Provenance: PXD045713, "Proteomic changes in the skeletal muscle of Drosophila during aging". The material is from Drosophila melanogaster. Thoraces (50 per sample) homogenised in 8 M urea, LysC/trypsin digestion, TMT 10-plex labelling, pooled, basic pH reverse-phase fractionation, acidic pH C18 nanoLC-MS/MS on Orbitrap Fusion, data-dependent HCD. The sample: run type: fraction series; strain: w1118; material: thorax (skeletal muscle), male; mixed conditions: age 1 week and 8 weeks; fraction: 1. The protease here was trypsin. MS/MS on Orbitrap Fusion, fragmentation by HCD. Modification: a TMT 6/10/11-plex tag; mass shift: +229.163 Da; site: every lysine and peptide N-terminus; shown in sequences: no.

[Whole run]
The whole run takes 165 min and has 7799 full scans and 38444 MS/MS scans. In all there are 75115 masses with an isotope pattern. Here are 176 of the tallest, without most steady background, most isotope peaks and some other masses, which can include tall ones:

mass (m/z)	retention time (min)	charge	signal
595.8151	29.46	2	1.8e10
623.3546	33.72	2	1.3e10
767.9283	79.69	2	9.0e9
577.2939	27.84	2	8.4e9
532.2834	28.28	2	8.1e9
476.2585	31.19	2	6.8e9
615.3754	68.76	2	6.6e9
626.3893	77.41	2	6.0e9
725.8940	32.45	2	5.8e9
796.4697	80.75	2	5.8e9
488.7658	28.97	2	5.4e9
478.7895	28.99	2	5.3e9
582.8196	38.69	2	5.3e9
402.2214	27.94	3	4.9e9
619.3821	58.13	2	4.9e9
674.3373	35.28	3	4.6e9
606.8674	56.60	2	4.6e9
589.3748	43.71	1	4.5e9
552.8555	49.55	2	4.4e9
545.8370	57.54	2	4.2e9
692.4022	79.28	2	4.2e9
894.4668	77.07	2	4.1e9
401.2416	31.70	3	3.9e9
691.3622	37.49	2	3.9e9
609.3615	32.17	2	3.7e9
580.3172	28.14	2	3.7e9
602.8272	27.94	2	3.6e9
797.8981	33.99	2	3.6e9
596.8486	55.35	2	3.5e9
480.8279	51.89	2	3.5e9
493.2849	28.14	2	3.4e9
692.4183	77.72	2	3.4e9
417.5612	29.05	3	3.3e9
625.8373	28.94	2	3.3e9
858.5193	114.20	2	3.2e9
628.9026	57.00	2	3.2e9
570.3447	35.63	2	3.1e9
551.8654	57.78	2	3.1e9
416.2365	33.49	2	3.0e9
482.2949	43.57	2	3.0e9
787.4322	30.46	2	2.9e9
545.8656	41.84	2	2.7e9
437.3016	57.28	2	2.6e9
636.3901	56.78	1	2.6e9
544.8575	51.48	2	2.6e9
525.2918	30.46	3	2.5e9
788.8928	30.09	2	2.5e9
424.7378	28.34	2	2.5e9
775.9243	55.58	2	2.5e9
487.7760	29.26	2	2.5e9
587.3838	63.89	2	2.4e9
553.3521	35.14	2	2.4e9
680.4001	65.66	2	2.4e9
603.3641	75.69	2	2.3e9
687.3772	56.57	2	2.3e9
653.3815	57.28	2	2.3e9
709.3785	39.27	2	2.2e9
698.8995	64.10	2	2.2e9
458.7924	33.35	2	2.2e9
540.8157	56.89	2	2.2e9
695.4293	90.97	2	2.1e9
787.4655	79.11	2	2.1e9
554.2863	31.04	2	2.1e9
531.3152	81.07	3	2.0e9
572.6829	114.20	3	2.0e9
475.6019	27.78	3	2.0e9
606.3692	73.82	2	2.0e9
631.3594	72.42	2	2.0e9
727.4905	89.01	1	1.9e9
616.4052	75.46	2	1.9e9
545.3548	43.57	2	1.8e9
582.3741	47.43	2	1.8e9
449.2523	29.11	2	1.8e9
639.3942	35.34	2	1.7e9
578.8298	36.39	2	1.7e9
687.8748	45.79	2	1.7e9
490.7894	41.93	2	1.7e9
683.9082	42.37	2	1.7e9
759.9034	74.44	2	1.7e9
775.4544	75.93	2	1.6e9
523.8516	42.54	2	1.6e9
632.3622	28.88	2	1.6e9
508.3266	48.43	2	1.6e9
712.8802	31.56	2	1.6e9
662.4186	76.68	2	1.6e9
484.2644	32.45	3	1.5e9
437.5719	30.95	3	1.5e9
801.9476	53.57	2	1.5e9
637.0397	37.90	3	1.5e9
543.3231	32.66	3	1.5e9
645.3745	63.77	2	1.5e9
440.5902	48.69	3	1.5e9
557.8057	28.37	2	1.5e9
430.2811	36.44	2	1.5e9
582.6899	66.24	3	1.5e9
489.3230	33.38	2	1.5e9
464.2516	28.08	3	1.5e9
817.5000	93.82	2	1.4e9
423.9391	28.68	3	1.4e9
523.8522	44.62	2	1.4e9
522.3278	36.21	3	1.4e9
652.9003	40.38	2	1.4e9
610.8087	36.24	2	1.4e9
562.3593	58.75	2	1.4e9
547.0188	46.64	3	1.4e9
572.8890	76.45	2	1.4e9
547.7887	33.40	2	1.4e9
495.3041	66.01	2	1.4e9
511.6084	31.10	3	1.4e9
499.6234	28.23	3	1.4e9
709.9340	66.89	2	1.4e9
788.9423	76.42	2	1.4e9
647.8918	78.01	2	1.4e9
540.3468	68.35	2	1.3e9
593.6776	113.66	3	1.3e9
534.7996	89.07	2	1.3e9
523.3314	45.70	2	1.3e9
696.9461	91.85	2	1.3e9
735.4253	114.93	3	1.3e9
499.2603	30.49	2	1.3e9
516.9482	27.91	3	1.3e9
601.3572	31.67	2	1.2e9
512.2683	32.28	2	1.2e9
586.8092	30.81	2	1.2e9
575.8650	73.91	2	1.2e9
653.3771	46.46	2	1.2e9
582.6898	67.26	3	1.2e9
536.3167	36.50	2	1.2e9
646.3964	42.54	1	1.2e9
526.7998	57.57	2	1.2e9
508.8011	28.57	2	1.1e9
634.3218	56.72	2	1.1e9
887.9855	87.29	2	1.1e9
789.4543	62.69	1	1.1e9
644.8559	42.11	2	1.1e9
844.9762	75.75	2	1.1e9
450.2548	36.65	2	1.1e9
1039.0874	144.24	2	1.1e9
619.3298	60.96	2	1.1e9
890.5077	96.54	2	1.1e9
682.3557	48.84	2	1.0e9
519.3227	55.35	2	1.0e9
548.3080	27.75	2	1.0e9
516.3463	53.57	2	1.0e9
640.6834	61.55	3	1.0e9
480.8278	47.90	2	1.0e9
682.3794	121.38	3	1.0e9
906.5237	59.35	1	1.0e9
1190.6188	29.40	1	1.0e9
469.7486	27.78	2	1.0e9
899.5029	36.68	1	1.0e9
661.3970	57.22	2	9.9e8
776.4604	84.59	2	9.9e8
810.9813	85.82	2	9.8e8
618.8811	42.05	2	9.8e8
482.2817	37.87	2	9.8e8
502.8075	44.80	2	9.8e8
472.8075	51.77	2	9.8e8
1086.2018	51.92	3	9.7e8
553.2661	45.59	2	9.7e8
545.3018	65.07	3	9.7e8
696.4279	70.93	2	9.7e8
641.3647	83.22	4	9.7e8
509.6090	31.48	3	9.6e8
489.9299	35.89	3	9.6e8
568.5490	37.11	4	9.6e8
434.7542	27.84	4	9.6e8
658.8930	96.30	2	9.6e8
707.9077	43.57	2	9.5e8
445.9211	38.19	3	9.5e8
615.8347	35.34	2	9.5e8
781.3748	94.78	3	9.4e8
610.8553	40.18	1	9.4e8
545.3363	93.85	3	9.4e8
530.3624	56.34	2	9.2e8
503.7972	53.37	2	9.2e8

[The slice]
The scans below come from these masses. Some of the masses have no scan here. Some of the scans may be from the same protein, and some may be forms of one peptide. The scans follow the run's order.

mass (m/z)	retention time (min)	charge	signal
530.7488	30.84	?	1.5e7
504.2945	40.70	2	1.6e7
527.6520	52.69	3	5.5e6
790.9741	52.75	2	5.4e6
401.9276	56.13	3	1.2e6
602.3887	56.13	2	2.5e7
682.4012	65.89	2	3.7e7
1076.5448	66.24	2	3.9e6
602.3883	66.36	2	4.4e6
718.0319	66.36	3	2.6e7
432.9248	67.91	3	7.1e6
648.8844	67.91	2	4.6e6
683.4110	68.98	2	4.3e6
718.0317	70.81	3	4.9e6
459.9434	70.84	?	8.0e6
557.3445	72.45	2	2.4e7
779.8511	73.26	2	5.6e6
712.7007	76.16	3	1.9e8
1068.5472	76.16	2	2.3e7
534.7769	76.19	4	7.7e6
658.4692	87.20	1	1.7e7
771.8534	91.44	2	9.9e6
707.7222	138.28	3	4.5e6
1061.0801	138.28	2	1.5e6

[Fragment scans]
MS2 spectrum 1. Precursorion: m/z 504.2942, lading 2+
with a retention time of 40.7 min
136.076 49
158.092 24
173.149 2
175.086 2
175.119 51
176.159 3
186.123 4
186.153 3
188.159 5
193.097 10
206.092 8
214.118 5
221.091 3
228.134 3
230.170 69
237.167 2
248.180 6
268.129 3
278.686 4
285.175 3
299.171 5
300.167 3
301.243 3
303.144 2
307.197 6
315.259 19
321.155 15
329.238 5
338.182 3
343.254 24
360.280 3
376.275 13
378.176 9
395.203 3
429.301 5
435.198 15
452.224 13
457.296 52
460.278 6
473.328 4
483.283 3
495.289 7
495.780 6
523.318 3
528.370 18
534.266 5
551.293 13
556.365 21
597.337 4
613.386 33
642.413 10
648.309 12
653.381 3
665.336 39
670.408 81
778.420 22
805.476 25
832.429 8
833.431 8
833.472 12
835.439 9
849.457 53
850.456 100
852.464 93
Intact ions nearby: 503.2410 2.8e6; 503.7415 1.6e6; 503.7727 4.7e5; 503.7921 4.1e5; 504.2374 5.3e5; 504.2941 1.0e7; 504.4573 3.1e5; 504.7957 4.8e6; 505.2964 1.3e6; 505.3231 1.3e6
Peptide call: LNVGGYR (high, 99%)
From: leucine--tRNA ligase (LeuRS-m, Q9VZ82)
Assigned peaks:
175.119 y1
338.182 y2
395.203 y3
452.224 y4
551.293 y5
665.336 y6
343.254 b1
457.296 b2
556.365 b3
613.386 b4
670.408 b5
833.472 b6
158.092 y1-NH3
321.155 y2-NH3
378.176 y3-NH3
435.198 y4-NH3
534.266 y5-NH3
648.309 y6-NH3
653.381 b5-NH3
315.259 a1
429.301 a2
528.370 a3
642.413 a5
805.476 a6
495.289 precursor-H2O++
495.780 precursor-NH3++
186.123 int NV-CO
193.097 int GY-CO
214.118 int NV
221.091 int GY
136.076 Imm-Y
230.170 whole tag

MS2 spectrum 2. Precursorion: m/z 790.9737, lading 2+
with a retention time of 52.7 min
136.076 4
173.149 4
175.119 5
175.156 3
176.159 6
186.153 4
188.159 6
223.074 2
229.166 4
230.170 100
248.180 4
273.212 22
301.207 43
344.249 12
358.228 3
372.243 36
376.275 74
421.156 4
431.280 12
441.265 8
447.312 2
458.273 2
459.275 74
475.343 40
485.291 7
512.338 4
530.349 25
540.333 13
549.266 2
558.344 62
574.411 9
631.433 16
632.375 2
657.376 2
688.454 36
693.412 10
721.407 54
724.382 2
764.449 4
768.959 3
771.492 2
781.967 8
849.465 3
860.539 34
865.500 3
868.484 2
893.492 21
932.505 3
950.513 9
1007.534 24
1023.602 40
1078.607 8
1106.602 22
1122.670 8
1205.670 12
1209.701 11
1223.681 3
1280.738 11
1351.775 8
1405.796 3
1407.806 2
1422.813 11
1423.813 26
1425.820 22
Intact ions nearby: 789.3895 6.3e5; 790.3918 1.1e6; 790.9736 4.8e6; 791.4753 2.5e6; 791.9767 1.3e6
Peptide call: AASVYATGGVVK (high, 99%)
From: cAMP-dependent protein kinase type II regulatory subunit (Pka-R2, P81900)
Assigned peaks:
376.275 y1
475.343 y2
574.411 y3
631.433 y4
688.454 y5
860.539 y7
1023.602 y8
1122.670 y9
1209.701 y10
1280.738 y11
301.207 b1
372.243 b2
459.275 b3
558.344 b4
721.407 b5
893.492 b7
950.513 b8
1007.534 b9
1106.602 b10
1205.670 b11
771.492 y6-H2O
441.265 b3-H2O
540.333 b4-H2O
932.505 b8-H2O
273.212 a1
344.249 a2
431.280 a3
530.349 a4
693.412 a5
865.500 a7
1078.607 a10
781.967 precursor-H2O++
136.076 Imm-Y
230.170 whole tag

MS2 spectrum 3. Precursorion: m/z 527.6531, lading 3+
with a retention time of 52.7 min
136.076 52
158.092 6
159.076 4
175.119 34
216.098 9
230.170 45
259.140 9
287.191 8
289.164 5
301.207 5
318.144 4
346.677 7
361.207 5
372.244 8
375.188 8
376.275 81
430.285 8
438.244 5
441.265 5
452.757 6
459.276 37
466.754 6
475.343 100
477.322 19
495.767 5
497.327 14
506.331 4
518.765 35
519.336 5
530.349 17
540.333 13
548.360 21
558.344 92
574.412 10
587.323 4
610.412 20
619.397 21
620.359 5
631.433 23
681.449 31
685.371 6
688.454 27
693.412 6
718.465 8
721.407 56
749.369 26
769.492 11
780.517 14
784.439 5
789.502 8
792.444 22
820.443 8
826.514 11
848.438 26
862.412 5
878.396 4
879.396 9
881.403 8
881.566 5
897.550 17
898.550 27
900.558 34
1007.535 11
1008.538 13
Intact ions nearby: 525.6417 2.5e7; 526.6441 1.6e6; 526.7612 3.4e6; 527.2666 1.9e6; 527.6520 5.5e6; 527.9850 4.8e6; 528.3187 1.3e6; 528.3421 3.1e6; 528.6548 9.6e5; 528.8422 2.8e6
Same neutral mass as scan 2, at another charge and at about the same time. Shared peaks include scan 2's b4, b5, b9, y1, y2, y3, y4 and y5.
Peptide call: AASVYATGGVVK (high, 99%)
From: cAMP-dependent protein kinase type II regulatory subunit (Pka-R2, P81900)
Assigned peaks:
376.275 y1
475.343 y2
574.412 y3
631.433 y4
688.454 y5
789.502 y6
301.207 b1
372.244 b2
459.276 b3
558.344 b4
721.407 b5
792.444 b6
1007.535 b9
441.265 b3-H2O
540.333 b4-H2O
530.349 a4
693.412 a5
159.076 int AS
216.098 int TGG
136.076 Imm-Y
230.170 whole tag
1008.538 b9 13C

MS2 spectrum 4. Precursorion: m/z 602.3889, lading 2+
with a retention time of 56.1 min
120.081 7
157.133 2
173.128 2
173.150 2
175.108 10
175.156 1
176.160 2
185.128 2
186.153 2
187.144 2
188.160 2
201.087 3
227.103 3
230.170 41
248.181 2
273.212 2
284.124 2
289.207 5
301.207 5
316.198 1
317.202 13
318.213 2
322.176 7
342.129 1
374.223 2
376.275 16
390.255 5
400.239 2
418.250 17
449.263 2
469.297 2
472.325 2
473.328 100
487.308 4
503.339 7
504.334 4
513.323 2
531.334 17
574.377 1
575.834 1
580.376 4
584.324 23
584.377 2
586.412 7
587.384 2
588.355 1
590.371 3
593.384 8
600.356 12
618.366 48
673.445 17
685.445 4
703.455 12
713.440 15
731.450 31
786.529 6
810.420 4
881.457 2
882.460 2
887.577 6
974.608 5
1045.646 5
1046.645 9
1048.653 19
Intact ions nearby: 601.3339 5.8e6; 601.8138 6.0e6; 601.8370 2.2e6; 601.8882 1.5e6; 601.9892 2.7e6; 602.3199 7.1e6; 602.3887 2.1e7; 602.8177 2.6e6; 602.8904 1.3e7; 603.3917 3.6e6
Peptide call: STISIPK (high, 99%)
From: Large ribosomal subunit protein mL37 (CG6547-RA, B3DNM7)
Assigned peaks:
376.275 y1
473.328 y2
586.412 y3
673.445 y4
786.529 y5
887.577 y6
317.202 b1
418.250 b2
531.334 b3
618.366 b4
731.450 b5
400.239 b2-H2O
513.323 b3-H2O
600.356 b4-H2O
713.440 b5-H2O
289.207 a1
390.255 a2
503.339 a3
590.371 a4
703.455 a5
593.384 precursor-H2O++
230.170 whole tag

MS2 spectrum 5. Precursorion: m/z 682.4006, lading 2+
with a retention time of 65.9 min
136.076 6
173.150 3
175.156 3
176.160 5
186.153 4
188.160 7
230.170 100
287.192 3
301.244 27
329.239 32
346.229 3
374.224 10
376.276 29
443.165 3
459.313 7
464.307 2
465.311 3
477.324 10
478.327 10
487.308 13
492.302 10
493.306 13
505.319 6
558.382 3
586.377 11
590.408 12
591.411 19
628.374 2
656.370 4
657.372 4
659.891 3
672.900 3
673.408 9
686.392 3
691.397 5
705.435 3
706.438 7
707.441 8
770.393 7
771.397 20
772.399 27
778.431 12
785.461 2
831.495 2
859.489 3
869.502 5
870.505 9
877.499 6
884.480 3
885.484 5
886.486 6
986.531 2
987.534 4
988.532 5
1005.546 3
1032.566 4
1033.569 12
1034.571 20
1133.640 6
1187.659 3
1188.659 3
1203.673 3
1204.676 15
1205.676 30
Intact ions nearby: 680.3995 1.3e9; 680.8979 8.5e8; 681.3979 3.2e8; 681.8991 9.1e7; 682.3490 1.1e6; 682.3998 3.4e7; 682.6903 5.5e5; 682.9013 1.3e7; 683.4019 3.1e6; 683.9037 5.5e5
Peptide call: GSIVSWEK (high, 99%)
From: dihydrolipoyllysine-residue acetyltransferase (Dlat, Q9VM14)
Assigned peaks:
376.276 y1
505.319 y2
691.397 y3
778.431 y4
877.499 y5
287.192 b1
374.224 b2
487.308 b3
586.377 b4
673.408 b5
859.489 b6
988.532 b7
346.229 a2
459.313 a3
558.382 a4
831.495 a6
230.170 whole tag

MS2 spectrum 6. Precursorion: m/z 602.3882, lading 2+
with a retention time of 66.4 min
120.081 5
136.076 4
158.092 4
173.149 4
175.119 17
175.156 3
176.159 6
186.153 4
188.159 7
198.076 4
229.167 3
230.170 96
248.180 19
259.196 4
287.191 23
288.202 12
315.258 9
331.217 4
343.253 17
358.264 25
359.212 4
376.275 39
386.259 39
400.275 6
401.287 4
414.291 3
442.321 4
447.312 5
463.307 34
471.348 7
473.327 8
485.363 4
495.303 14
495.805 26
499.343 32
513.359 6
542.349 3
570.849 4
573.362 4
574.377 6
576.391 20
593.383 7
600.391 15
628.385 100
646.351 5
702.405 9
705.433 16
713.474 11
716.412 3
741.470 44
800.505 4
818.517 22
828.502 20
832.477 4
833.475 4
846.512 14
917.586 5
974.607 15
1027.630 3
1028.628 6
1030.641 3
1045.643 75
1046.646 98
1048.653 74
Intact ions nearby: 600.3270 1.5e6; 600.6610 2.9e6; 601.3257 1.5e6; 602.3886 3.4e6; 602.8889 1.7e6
Peptide call: GVLEISK (high, 99%)
From: dihydrolipoyllysine-residue acetyltransferase (Dlat, Q9VM14)
Assigned peaks:
376.275 y1
463.307 y2
576.391 y3
705.433 y4
818.517 y5
917.586 y6
287.191 b1
386.259 b2
499.343 b3
628.385 b4
741.470 b5
828.502 b6
800.505 y5-H2O
259.196 a1
358.264 a2
471.348 a3
600.391 a4
713.474 a5
593.383 precursor-H2O++
230.170 whole tag

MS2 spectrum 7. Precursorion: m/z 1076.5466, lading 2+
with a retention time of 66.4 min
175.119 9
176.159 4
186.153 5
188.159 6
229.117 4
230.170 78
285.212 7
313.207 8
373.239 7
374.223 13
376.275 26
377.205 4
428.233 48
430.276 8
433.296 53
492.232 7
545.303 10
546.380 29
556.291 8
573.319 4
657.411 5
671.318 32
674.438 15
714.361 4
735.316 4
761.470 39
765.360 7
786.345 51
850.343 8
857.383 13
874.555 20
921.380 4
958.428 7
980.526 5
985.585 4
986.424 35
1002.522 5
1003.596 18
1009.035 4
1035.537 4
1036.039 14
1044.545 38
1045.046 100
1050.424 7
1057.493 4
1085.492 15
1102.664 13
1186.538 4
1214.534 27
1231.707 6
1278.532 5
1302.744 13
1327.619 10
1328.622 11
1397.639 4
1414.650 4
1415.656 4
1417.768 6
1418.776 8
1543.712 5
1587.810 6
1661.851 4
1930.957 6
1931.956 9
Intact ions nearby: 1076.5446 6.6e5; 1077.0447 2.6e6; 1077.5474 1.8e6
Peptide call: M[Oxidation]DQDDAEVEISQLGK (high, 99%)
From: cAMP-dependent protein kinase type II regulatory subunit (Pka-R2, P81900)
Assigned peaks:
376.275 y1
433.296 y2
546.380 y3
674.438 y4
761.470 y5
874.555 y6
1003.596 y7
1102.664 y8
1231.707 y9
1302.744 y10
1417.768 y11
377.205 b1
492.232 b2
735.316 b4
850.343 b5
921.380 b6
1050.424 b7
1278.532 b9
657.411 y4-NH3
985.585 y7-H2O
428.233 b2-CH4SO
556.291 b3-CH4SO
671.318 b4-CH4SO
786.345 b5-CH4SO
857.383 b6-CH4SO
986.424 b7-CH4SO
1085.492 b8-CH4SO
1214.534 b9-CH4SO
1327.619 b10-CH4SO
1414.650 b11-CH4SO
1044.545 precursor-CH4SO++
230.170 whole tag
1328.622 b10-CH4SO 13C
1415.656 b11-CH4SO 13C
1418.776 y11 13C

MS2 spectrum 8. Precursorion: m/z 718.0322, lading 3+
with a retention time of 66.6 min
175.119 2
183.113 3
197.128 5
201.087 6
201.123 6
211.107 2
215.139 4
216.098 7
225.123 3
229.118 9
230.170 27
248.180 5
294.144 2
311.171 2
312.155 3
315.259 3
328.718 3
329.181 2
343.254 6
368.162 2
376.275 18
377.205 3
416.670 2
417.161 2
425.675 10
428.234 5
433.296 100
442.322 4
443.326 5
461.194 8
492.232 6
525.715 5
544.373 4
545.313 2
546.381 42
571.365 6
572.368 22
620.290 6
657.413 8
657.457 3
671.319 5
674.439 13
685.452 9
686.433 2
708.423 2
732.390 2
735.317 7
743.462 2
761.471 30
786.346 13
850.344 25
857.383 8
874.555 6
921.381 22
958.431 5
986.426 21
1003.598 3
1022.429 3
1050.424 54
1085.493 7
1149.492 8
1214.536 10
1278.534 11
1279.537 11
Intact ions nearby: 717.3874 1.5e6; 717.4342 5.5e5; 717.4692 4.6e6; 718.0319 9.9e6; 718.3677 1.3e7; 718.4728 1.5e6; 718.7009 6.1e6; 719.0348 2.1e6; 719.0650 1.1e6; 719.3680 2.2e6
The same neutral mass as scan 7, at another charge and at about the same time. The peaks in common include that scan's b9, y1, y2, y3, y4, y5, y6 and y7.
Peptide call: M[Oxidation]DQDDAEVEISQLGK (high, 99%)
From: cAMP-dependent protein kinase type II regulatory subunit (Pka-R2, P81900)
Assigned peaks:
376.275 y1
433.296 y2
546.381 y3
674.439 y4
761.471 y5
874.555 y6
1003.598 y7
377.205 b1
492.232 b2
620.290 b3
735.317 b4
850.344 b5
921.381 b6
1050.424 b7
1149.492 b8
1278.534 b9
657.413 y4-NH3
743.462 y5-H2O
428.234 b2-CH4SO
671.319 b4-CH4SO
786.346 b5-CH4SO
857.383 b6-CH4SO
986.426 b7-CH4SO
1085.493 b8-CH4SO
1214.536 b9-CH4SO
1022.429 a7
183.113 int IS-H2O
201.087 int AE
201.123 int IS
211.107 int EV-H2O
216.098 int SQ
229.118 int EV
311.171 int ISQ-H2O
329.181 int ISQ
230.170 whole tag
1279.537 b9 13C

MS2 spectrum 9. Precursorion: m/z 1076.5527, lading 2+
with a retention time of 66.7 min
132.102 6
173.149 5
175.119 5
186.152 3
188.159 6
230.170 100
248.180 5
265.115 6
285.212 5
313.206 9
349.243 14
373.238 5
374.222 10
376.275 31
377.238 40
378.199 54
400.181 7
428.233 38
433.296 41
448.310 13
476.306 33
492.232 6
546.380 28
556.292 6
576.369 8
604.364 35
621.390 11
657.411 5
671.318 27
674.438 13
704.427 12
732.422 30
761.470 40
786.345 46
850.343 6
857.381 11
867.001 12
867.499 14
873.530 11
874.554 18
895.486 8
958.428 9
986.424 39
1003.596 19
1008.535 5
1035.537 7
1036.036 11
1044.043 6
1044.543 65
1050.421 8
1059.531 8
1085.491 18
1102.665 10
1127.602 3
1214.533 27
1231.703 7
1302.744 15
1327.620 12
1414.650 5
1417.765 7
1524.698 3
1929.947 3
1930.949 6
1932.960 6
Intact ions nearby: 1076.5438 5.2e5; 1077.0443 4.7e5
Same precursor as scan 7 and at about the same time. Shared peaks include that scan's y4, y5, y6, y7, y8, y9, y10 and y11.
Peptide call: M[Oxidation]DQDDAEVEISQLGK (fairly high, 90%)
From: cAMP-dependent protein kinase type II regulatory subunit (Pka-R2, P81900)
Assigned peaks:
376.275 y1
433.296 y2
546.380 y3
674.438 y4
761.470 y5
874.554 y6
1003.596 y7
1102.665 y8
1231.703 y9
1302.744 y10
1417.765 y11
492.232 b2
850.343 b5
1050.421 b7
657.411 y4-NH3
428.233 b2-CH4SO
556.292 b3-CH4SO
671.318 b4-CH4SO
786.345 b5-CH4SO
857.381 b6-CH4SO
986.424 b7-CH4SO
1085.491 b8-CH4SO
1214.533 b9-CH4SO
1327.620 b10-CH4SO
1414.650 b11-CH4SO
1044.543 precursor-CH4SO++
230.170 whole tag

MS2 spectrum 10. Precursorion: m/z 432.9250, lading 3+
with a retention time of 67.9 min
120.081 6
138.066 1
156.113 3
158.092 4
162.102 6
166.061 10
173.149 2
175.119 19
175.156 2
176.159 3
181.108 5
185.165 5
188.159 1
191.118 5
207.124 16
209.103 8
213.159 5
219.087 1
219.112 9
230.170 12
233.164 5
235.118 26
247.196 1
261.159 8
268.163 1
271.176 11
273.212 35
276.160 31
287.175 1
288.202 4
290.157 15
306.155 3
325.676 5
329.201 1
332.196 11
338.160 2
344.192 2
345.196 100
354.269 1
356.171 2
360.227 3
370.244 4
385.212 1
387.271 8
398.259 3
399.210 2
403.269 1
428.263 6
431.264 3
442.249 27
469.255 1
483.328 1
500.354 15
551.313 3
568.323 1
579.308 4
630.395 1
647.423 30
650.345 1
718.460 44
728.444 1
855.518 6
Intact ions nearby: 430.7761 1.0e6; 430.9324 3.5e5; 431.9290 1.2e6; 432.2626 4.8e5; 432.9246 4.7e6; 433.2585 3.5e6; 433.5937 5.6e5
Peptide call: DPHAFLVLR (high, 99%)
From: leucine--tRNA ligase (LeuRS-m, Q9VZ82)
Assigned peaks:
175.119 y1
288.202 y2
387.271 y3
500.354 y4
647.423 y5
718.460 y6
855.518 y7
428.263 y7++
345.196 b1
442.249 b2
579.308 b3
290.157 b3++
650.345 b4
325.676 b4++
399.210 b5++
158.092 y1-NH3
271.176 y2-NH3
370.244 y3-NH3
483.328 y4-NH3
630.395 y5-NH3
551.313 a3
181.108 int HA-CO
185.165 int LV-CO
191.118 int AF-CO
207.124 int PH-CO
209.103 int HA
213.159 int LV
219.112 int AF
233.164 int FL-CO
235.118 int PH
261.159 int FL
306.155 int PHA
332.196 int AFL
356.171 int HAF
360.227 int FLV
431.264 int AFLV
469.255 int HAFL
120.081 Imm-F
230.170 whole tag

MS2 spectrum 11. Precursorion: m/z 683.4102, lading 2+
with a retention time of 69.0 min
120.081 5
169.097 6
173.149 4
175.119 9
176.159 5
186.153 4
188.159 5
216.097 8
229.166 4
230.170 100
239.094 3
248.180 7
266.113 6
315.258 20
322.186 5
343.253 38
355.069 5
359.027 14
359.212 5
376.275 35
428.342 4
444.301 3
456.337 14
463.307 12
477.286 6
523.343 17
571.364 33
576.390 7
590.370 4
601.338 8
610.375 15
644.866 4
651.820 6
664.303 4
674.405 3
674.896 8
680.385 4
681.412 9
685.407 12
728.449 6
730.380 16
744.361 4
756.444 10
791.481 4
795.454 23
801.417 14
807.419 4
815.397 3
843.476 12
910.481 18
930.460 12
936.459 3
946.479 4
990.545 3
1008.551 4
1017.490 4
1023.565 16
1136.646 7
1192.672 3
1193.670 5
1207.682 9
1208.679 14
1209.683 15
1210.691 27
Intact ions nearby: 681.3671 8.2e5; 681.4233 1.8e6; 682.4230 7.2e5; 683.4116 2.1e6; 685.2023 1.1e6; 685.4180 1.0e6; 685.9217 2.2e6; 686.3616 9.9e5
Peptide call: LIDNASFK (high, 99%)
From: Large ribosomal subunit protein mL37 (CG6547-RA, B3DNM7)
Assigned peaks:
376.275 y1
523.343 y2
610.375 y3
681.412 y4
795.454 y5
910.481 y6
1023.565 y7
343.253 b1
456.337 b2
571.364 b3
685.407 b4
756.444 b5
843.476 b6
990.545 b7
315.258 a1
428.342 a2
728.449 a5
674.405 precursor-H2O++
674.896 precursor-NH3++
120.081 Imm-F
230.170 whole tag

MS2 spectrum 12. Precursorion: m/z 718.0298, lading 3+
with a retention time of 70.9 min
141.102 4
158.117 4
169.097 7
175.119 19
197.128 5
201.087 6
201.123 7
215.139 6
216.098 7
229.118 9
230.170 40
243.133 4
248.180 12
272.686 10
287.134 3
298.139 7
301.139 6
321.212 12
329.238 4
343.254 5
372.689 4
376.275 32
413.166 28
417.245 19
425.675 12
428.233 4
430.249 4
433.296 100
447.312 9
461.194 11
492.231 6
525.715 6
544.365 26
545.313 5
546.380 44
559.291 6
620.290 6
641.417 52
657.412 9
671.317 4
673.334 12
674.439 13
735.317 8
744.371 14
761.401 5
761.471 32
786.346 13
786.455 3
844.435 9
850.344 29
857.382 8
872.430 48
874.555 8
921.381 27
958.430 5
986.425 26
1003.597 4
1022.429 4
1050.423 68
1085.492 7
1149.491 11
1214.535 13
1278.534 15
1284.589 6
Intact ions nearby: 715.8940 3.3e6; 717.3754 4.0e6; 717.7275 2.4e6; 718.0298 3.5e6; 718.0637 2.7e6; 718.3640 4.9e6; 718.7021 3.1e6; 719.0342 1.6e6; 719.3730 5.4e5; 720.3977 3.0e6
The same precursor as scan 8, but 4 min later. Recurring here: scan 8's b9, y1, y2, y3, y4, y5, y6 and y7.
Peptide call: M[Oxidation]DQDDAEVEISQLGK (high, 99%)
From: cAMP-dependent protein kinase type II regulatory subunit (Pka-R2, P81900)
Assigned peaks:
376.275 y1
433.296 y2
546.380 y3
674.439 y4
761.471 y5
874.555 y6
1003.597 y7
492.231 b2
620.290 b3
735.317 b4
850.344 b5
921.381 b6
1050.423 b7
1149.491 b8
1278.534 b9
657.412 y4-NH3
428.233 b2-CH4SO
671.317 b4-CH4SO
786.346 b5-CH4SO
857.382 b6-CH4SO
986.425 b7-CH4SO
1085.492 b8-CH4SO
1214.535 b9-CH4SO
1022.429 a7
201.087 int AE
201.123 int IS
215.139 int EI-CO
216.098 int SQ
229.118 int EV
243.133 int EI
230.170 whole tag
Likely co-fragmented peptide: AEENAQPAEDLLPPAK, 3+, precursor 717.73. Ions: b2 430.249, y2 447.312, y3 544.365, b3 559.291, y4 641.417, b4 673.334, b5 744.371, b6 872.430, b10 1284.589

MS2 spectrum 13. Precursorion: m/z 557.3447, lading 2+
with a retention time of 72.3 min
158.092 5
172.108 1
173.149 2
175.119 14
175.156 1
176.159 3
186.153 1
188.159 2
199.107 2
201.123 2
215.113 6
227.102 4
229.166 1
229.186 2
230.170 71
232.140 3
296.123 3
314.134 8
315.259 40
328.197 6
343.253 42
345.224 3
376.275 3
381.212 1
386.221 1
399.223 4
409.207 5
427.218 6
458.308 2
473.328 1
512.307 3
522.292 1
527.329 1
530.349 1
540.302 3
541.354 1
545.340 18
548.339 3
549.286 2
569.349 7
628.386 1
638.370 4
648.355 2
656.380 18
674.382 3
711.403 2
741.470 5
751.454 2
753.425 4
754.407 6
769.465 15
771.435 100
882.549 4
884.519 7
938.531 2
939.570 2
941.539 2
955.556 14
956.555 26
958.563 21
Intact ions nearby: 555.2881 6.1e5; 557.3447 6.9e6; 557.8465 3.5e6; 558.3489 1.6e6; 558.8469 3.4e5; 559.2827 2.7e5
Peptide call: IPESILGR (high, 99%)
From: Dual specificity mitogen-activated protein kinase kinase dSOR1 (Dsor1, Q24324)
Assigned peaks:
175.119 y1
232.140 y2
345.224 y3
458.308 y4
545.340 y5
674.382 y6
771.435 y7
386.221 y7++
343.253 b1
569.349 b3
656.380 b4
769.465 b5
882.549 b6
939.570 b7
158.092 y1-NH3
215.113 y2-NH3
328.197 y3-NH3
527.329 y5-H2O
753.425 y7-H2O
754.407 y7-NH3
638.370 b4-H2O
751.454 b5-H2O
315.259 a1
541.354 a3
628.386 a4
741.470 a5
548.339 precursor-H2O++
199.107 int PE-CO
201.123 int SI
227.102 int PE
296.123 int PES-H2O
314.134 int PES
427.218 int PESI
540.302 int PESIL
230.170 whole tag

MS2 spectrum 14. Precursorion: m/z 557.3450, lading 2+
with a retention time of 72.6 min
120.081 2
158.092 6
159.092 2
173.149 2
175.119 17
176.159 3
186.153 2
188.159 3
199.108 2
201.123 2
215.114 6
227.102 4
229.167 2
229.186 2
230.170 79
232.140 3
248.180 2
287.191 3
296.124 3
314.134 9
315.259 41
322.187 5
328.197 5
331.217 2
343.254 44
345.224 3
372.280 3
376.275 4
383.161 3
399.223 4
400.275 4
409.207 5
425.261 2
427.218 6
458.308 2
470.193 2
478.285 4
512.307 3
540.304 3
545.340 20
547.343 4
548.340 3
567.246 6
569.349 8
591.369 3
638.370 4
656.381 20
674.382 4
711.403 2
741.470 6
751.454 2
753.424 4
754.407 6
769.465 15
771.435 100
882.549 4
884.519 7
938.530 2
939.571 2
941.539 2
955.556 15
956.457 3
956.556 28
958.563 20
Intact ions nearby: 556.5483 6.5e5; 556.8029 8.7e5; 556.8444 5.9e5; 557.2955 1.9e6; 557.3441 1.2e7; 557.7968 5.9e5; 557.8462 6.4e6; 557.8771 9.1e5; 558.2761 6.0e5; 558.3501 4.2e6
The same precursor as scan 13 and at about the same time. Shared peaks include scan 13's b7, y1, y2, y3, y4, y5, y6 and y7.
Peptide call: IPESILGR (high, 99%)
From: Dual specificity mitogen-activated protein kinase kinase dSOR1 (Dsor1, Q24324)
Assigned peaks:
175.119 y1
232.140 y2
345.224 y3
458.308 y4
545.340 y5
674.382 y6
771.435 y7
343.254 b1
569.349 b3
656.381 b4
769.465 b5
882.549 b6
939.571 b7
158.092 y1-NH3
215.114 y2-NH3
328.197 y3-NH3
753.424 y7-H2O
754.407 y7-NH3
638.370 b4-H2O
751.454 b5-H2O
315.259 a1
741.470 a5
548.340 precursor-H2O++
199.108 int PE-CO
201.123 int SI
227.102 int PE
296.124 int PES-H2O
314.134 int PES
427.218 int PESI
540.304 int PESIL
230.170 whole tag

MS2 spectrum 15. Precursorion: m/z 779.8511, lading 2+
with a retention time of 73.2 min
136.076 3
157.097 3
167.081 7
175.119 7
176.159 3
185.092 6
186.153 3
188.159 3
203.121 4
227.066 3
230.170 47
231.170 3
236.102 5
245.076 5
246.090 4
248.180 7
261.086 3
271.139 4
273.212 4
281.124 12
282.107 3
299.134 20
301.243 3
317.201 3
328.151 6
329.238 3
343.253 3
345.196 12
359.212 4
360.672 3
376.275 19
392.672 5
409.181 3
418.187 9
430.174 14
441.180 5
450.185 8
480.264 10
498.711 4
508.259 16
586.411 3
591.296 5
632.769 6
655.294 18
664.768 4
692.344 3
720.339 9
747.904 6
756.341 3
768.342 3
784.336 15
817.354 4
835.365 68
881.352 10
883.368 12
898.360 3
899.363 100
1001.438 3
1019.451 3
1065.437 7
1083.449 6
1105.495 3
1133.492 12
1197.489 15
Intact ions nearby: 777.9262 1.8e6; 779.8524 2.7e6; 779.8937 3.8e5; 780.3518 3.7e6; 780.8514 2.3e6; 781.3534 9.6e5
Peptide call: DYM[Oxidation]EDPSNMVL (high, 99%)
From: dihydrolipoyllysine-residue acetyltransferase (Dlat, Q9VM14)
Assigned peaks:
231.170 y2
345.196 b1
508.259 b2
655.294 b3
784.336 b4
899.363 b5
1083.449 b7
1197.489 b8
591.296 b3-CH4SO
720.339 b4-CH4SO
835.365 b5-CH4SO
881.352 b5-H2O
1019.451 b7-CH4SO
1065.437 b7-H2O
1133.492 b8-CH4SO
317.201 a1
480.264 a2
756.341 a4
281.124 int PSN-H2O
299.134 int PSN
430.174 int PSNM
136.076 Imm-Y
230.170 whole tag

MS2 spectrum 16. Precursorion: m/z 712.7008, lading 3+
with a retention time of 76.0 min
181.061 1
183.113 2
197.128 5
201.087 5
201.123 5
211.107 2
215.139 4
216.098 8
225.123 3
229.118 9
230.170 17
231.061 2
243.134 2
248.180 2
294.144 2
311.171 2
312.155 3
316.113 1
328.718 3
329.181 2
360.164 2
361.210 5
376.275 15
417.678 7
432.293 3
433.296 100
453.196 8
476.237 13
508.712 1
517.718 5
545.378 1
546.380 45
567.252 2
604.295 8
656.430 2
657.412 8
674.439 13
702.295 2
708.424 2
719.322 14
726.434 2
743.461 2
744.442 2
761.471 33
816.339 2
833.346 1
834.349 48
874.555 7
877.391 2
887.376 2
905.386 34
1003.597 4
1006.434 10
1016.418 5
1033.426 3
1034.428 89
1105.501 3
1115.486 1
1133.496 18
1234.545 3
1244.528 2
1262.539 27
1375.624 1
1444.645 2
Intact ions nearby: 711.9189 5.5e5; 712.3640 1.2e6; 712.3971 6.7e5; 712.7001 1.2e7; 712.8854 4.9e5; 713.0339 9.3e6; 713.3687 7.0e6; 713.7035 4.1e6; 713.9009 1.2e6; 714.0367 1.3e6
Against scan 12, this peptide measures about 15.99 Da lighter. Shared peaks include that scan's y1, y2, y3, y4, y5, y6 and y7. Moved by the same mass: that scan's b2 to 476.237, b3 to 604.295, b4 to 719.322, b5 to 834.349, b6 to 905.386.
Peptide call: MDQDDAEVEISQLGK (high, 99%)
From: cAMP-dependent protein kinase type II regulatory subunit (Pka-R2, P81900)
Assigned peaks:
376.275 y1
433.296 y2
546.380 y3
674.439 y4
761.471 y5
874.555 y6
1003.597 y7
361.210 b1
476.237 b2
604.295 b3
719.322 b4
834.349 b5
905.386 b6
1034.428 b7
1133.496 b8
1262.539 b9
1375.624 b10
656.430 y4-H2O
657.412 y4-NH3
743.461 y5-H2O
744.442 y5-NH3
702.295 b4-NH3
816.339 b5-H2O
887.376 b6-H2O
1016.418 b7-H2O
1115.486 b8-H2O
1244.528 b9-H2O
1444.645 b11-H2O
877.391 a6
1006.434 a7
1105.501 a8
1234.545 a9
183.113 int IS-H2O
201.087 int AE
201.123 int IS
211.107 int EV-H2O
215.139 int EI-CO
216.098 int SQ
225.123 int EI-H2O
229.118 int EV
231.061 int DD
243.134 int EI
311.171 int ISQ-H2O
316.113 int DAE
329.181 int ISQ
230.170 whole tag

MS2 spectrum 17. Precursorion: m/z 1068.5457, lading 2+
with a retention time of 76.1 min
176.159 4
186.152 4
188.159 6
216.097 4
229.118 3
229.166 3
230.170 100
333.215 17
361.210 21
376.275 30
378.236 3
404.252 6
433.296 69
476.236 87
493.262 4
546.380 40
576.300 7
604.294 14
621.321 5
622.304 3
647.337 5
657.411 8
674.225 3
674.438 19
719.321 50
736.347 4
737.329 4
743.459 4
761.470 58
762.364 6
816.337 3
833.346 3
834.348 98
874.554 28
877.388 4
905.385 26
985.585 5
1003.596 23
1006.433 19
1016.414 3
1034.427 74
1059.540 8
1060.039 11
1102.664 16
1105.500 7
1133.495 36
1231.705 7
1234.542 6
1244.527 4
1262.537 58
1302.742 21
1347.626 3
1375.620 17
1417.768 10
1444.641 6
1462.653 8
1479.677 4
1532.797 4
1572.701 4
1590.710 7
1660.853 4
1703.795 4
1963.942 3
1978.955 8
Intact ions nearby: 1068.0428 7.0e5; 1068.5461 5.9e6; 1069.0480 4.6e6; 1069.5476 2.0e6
Same neutral mass as scan 16, in a different charge state and at about the same time. The peaks in common include scan 16's b10, y1, y2, y3, y4, y5, y6 and y7.
Peptide call: MDQDDAEVEISQLGK (high, 99%)
From: cAMP-dependent protein kinase type II regulatory subunit (Pka-R2, P81900)
Assigned peaks:
376.275 y1
433.296 y2
546.380 y3
674.438 y4
761.470 y5
874.554 y6
1003.596 y7
1102.664 y8
1231.705 y9
1302.742 y10
1417.768 y11
1532.797 y12
1660.853 y13
361.210 b1
476.236 b2
604.294 b3
719.321 b4
834.348 b5
905.385 b6
1034.427 b7
1133.495 b8
1262.537 b9
1375.620 b10
1462.653 b11
1590.710 b12
1703.795 b13
657.411 y4-NH3
743.459 y5-H2O
985.585 y7-H2O
816.337 b5-H2O
1016.414 b7-H2O
1244.527 b9-H2O
1444.641 b11-H2O
1572.701 b12-H2O
333.215 a1
576.300 a3
877.388 a6
1006.433 a7
1105.500 a8
1234.542 a9
1347.626 a10
1059.540 precursor-H2O++
1060.039 precursor-NH3++
216.097 int SQ
229.118 int EV
230.170 whole tag

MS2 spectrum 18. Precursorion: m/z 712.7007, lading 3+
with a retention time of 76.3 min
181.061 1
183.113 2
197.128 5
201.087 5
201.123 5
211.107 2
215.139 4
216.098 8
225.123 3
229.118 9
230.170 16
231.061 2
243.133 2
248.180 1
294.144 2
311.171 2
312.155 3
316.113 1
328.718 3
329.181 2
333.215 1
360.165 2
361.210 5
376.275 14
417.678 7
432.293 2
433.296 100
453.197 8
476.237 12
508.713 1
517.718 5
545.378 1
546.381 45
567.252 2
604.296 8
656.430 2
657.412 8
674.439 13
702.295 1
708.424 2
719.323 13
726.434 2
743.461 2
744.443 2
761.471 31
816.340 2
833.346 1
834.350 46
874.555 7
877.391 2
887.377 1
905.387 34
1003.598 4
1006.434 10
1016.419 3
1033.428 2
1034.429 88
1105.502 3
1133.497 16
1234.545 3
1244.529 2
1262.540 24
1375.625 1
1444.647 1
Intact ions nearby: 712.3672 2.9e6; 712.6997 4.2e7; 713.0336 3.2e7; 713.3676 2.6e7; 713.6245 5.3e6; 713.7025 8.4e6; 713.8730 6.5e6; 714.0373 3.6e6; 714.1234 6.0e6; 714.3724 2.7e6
The same precursor as scan 16 and at about the same time. The peaks in common include scan 16's b10, y1, y2, y3, y4, y5, y6 and y7.
Peptide call: MDQDDAEVEISQLGK (high, 99%)
From: cAMP-dependent protein kinase type II regulatory subunit (Pka-R2, P81900)
Assigned peaks:
376.275 y1
433.296 y2
546.381 y3
674.439 y4
761.471 y5
874.555 y6
1003.598 y7
361.210 b1
476.237 b2
604.296 b3
719.323 b4
834.350 b5
905.387 b6
1034.429 b7
1133.497 b8
1262.540 b9
1375.625 b10
656.430 y4-H2O
657.412 y4-NH3
743.461 y5-H2O
744.443 y5-NH3
702.295 b4-NH3
816.340 b5-H2O
887.377 b6-H2O
1016.419 b7-H2O
1244.529 b9-H2O
1444.647 b11-H2O
333.215 a1
877.391 a6
1006.434 a7
1105.502 a8
1234.545 a9
183.113 int IS-H2O
201.087 int AE
201.123 int IS
211.107 int EV-H2O
215.139 int EI-CO
216.098 int SQ
225.123 int EI-H2O
229.118 int EV
231.061 int DD
243.133 int EI
311.171 int ISQ-H2O
316.113 int DAE
329.181 int ISQ
230.170 whole tag

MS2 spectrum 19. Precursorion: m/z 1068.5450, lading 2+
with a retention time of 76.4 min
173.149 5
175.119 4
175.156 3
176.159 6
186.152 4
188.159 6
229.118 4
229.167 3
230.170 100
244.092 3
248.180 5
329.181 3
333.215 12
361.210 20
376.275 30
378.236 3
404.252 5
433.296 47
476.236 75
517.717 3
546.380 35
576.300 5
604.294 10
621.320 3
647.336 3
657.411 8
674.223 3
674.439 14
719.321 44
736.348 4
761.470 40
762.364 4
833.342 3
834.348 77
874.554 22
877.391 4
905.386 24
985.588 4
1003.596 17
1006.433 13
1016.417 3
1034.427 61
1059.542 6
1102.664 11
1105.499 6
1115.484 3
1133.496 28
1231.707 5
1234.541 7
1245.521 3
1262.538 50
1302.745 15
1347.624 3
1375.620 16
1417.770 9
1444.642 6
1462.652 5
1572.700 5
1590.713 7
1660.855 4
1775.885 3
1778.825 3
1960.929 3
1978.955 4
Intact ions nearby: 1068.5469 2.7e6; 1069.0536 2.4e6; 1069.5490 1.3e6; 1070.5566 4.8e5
The same precursor as scan 17 and at about the same time. Recurring here: scan 17's y5, y6, y7, y8, y9, y10, y11 and y13.
Peptide call: MDQDDAEVEISQLGK (high, 99%)
From: cAMP-dependent protein kinase type II regulatory subunit (Pka-R2, P81900)
Assigned peaks:
376.275 y1
433.296 y2
546.380 y3
674.439 y4
761.470 y5
874.554 y6
1003.596 y7
1102.664 y8
1231.707 y9
1302.745 y10
1417.770 y11
1660.855 y13
1775.885 y14
361.210 b1
476.236 b2
604.294 b3
719.321 b4
834.348 b5
905.386 b6
1034.427 b7
1133.496 b8
1262.538 b9
1375.620 b10
1462.652 b11
1590.713 b12
657.411 y4-NH3
985.588 y7-H2O
1016.417 b7-H2O
1115.484 b8-H2O
1245.521 b9-NH3
1444.642 b11-H2O
1572.700 b12-H2O
333.215 a1
576.300 a3
877.391 a6
1006.433 a7
1105.499 a8
1234.541 a9
1347.624 a10
1059.542 precursor-H2O++
229.118 int EV
244.092 int DQ
329.181 int ISQ
230.170 whole tag

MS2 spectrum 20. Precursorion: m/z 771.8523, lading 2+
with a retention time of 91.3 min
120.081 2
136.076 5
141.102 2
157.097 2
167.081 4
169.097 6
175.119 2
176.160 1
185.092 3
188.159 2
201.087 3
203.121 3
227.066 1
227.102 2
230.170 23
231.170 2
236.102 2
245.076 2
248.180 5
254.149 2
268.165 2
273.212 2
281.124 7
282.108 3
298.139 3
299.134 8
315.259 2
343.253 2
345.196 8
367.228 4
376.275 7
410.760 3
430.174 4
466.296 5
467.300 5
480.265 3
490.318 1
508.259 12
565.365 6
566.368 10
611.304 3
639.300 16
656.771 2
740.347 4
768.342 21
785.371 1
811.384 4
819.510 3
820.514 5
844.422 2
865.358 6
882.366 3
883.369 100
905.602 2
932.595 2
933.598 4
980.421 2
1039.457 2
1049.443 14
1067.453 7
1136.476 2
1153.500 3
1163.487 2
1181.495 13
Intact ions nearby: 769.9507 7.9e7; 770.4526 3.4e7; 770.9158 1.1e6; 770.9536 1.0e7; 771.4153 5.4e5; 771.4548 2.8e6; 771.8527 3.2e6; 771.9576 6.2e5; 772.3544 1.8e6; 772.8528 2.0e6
Compared with scan 15, the neutral mass is about 16.00 Da lighter. Recurring here: scan 15's b1, b2 and y2. Shifted by that mass: that scan's b3 to 639.300, b4 to 768.342, b5 to 883.369, b7 to 1067.453, b8 to 1181.495.
Peptide call: DYMEDPSNMVL (high, 99%)
From: dihydrolipoyllysine-residue acetyltransferase (Dlat, Q9VM14)
Assigned peaks:
231.170 y2
345.196 b1
508.259 b2
639.300 b3
768.342 b4
883.369 b5
980.421 b6
1067.453 b7
1181.495 b8
865.358 b5-H2O
1049.443 b7-H2O
1163.487 b8-H2O
480.265 a2
611.304 a3
740.347 a4
1039.457 a7
1153.500 a8
157.097 int PS-CO
167.081 int PS-H2O
185.092 int PS
227.066 int ED-H2O
245.076 int ED
281.124 int PSN-H2O
299.134 int PSN
430.174 int PSNM
136.076 Imm-Y
230.170 whole tag

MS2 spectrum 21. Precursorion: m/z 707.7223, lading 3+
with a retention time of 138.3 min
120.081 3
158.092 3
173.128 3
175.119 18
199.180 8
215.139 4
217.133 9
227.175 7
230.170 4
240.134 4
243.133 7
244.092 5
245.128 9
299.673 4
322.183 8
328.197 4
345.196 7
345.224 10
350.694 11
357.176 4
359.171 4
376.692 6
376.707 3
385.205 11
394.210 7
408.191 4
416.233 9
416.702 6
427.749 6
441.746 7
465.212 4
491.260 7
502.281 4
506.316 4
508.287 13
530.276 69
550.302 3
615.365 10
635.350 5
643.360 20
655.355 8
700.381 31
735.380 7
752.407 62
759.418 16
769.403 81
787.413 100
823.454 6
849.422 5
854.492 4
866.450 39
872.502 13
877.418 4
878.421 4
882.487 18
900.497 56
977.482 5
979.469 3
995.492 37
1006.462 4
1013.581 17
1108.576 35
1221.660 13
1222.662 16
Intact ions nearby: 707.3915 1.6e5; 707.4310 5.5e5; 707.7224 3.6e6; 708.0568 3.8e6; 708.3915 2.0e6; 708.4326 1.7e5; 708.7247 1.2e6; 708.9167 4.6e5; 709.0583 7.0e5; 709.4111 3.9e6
Peptide call: DANIGSIILENPFYGLR (high, 99%)
From: Uncharacterized protein, isoform B (Abhd18, Q8IQI5)
Assigned peaks:
175.119 y1
345.224 y3
508.287 y4
655.355 y5
752.407 y6
376.707 y6++
866.450 y7
995.492 y8
1108.576 y9
1221.660 y10
345.196 b1
416.233 b2
530.276 b3
643.360 b4
700.381 b5
787.413 b6
900.497 b7
1013.581 b8
158.092 y1-NH3
328.197 y3-NH3
491.260 y4-NH3
735.380 y6-NH3
849.422 y7-NH3
977.482 y8-H2O
769.403 b6-H2O
882.487 b7-H2O
502.281 a3
615.365 a4
759.418 a6
872.502 a7
199.180 int II-CO
215.139 int LE-CO
217.133 int PF-CO
227.175 int II
243.133 int LE
244.092 int EN
245.128 int PF
357.176 int LEN
359.171 int NPF
408.191 int PFY
465.212 int PFYG
120.081 Imm-F
230.170 whole tag
1222.662 y10 13C

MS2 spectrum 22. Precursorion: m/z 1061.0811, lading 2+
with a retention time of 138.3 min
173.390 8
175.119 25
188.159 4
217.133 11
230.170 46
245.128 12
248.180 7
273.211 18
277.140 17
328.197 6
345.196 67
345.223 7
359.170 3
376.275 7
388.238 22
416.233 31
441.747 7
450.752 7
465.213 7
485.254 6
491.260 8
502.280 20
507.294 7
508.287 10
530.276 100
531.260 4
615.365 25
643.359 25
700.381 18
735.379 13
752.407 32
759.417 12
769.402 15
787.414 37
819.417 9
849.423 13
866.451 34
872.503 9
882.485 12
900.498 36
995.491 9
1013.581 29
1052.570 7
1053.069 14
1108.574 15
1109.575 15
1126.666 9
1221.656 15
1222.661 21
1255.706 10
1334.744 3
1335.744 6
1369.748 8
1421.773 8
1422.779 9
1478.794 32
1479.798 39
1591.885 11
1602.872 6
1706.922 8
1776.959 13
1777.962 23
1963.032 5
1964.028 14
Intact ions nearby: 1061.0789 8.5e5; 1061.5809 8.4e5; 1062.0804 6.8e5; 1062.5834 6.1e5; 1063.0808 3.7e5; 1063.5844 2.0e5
The same neutral mass as scan 21, at another charge and at about the same time. The peaks in common include scan 21's y1, y3, y4, y6, y7, y8, y9 and y10.
Peptide call: DANIGSIILENPFYGLR (high, 99%)
From: Uncharacterized protein, isoform B (Abhd18, Q8IQI5)
Assigned peaks:
175.119 y1
345.223 y3
508.287 y4
752.407 y6
866.451 y7
995.491 y8
1108.574 y9
1221.656 y10
1334.744 y11
1421.773 y12
1478.794 y13
1591.885 y14
345.196 b1
416.233 b2
530.276 b3
643.359 b4
700.381 b5
787.414 b6
900.498 b7
1013.581 b8
1126.666 b9
1255.706 b10
1369.748 b11
328.197 y3-NH3
491.260 y4-NH3
735.379 y6-NH3
849.423 y7-NH3
769.402 b6-H2O
882.485 b7-H2O
388.238 a2
502.280 a3
615.365 a4
759.417 a6
872.503 a7
1052.570 precursor-NH3++
217.133 int PF-CO
245.128 int PF
359.170 int NPF
465.213 int PFYG
230.170 whole tag
1053.069 precursor-NH3++ 13C
1109.575 y9 13C
1222.661 y10 13C
1422.779 y12 13C
1479.798 y13 13C

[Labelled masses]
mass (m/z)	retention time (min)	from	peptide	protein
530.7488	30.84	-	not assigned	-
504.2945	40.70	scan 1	LNVGGYR	LeuRS-m
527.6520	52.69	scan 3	AASVYATGGVVK	Pka-R2
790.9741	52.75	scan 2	AASVYATGGVVK	Pka-R2
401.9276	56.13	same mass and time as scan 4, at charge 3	STISIPK	Large ribosomal subunit protein mL37 (B3DNM7)
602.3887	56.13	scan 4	STISIPK	Large ribosomal subunit protein mL37 (B3DNM7)
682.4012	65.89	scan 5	GSIVSWEK	Dlat
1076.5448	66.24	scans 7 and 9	M[Oxidation]DQDDAEVEISQLGK	Pka-R2
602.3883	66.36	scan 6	GVLEISK	Dlat
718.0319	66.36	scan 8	M[Oxidation]DQDDAEVEISQLGK	Pka-R2
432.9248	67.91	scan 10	DPHAFLVLR	LeuRS-m
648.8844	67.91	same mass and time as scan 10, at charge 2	DPHAFLVLR	LeuRS-m
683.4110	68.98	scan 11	LIDNASFK	Large ribosomal subunit protein mL37 (B3DNM7)
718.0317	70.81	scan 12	M[Oxidation]DQDDAEVEISQLGK	Pka-R2
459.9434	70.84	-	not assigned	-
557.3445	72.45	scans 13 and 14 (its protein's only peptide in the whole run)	IPESILGR	Dsor1 (rests on one peptide)
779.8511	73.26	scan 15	DYM[Oxidation]EDPSNMVL	Dlat
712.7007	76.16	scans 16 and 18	MDQDDAEVEISQLGK	Pka-R2
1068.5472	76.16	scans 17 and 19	MDQDDAEVEISQLGK	Pka-R2
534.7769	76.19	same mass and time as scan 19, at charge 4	MDQDDAEVEISQLGK	Pka-R2
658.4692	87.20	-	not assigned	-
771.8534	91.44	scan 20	DYMEDPSNMVL	Dlat
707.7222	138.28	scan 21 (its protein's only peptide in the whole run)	DANIGSIILENPFYGLR	Abhd18 (rests on one peptide)
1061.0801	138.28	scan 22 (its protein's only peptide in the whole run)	DANIGSIILENPFYGLR	Abhd18 (rests on one peptide)

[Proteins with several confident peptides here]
- Scans 1 and 10: 2 peptides of leucine--tRNA ligase (LeuRS-m, Q9VZ82). These scans cover residues 285-293 and 385-391 of its 869 residues.
- Scans 2, 3, 7, 8, 9, 12, 16, 17, 18 and 19: 2 peptides of cAMP-dependent protein kinase type II regulatory subunit (Pka-R2, P81900). These scans cover residues 291-305 and 321-332 of its 377 residues.
- Scans 4 and 11: 2 peptides of Large ribosomal subunit protein mL37 (CG6547-RA, B3DNM7). These scans cover residues 200-207 and 252-258 of its 408 residues.
- Scans 5, 6, 15 and 20: 3 peptides of dihydrolipoyllysine-residue acetyltransferase (Dlat, Q9VM14). These scans cover residues 95-102, 397-403 and 502-512 of its 512 residues.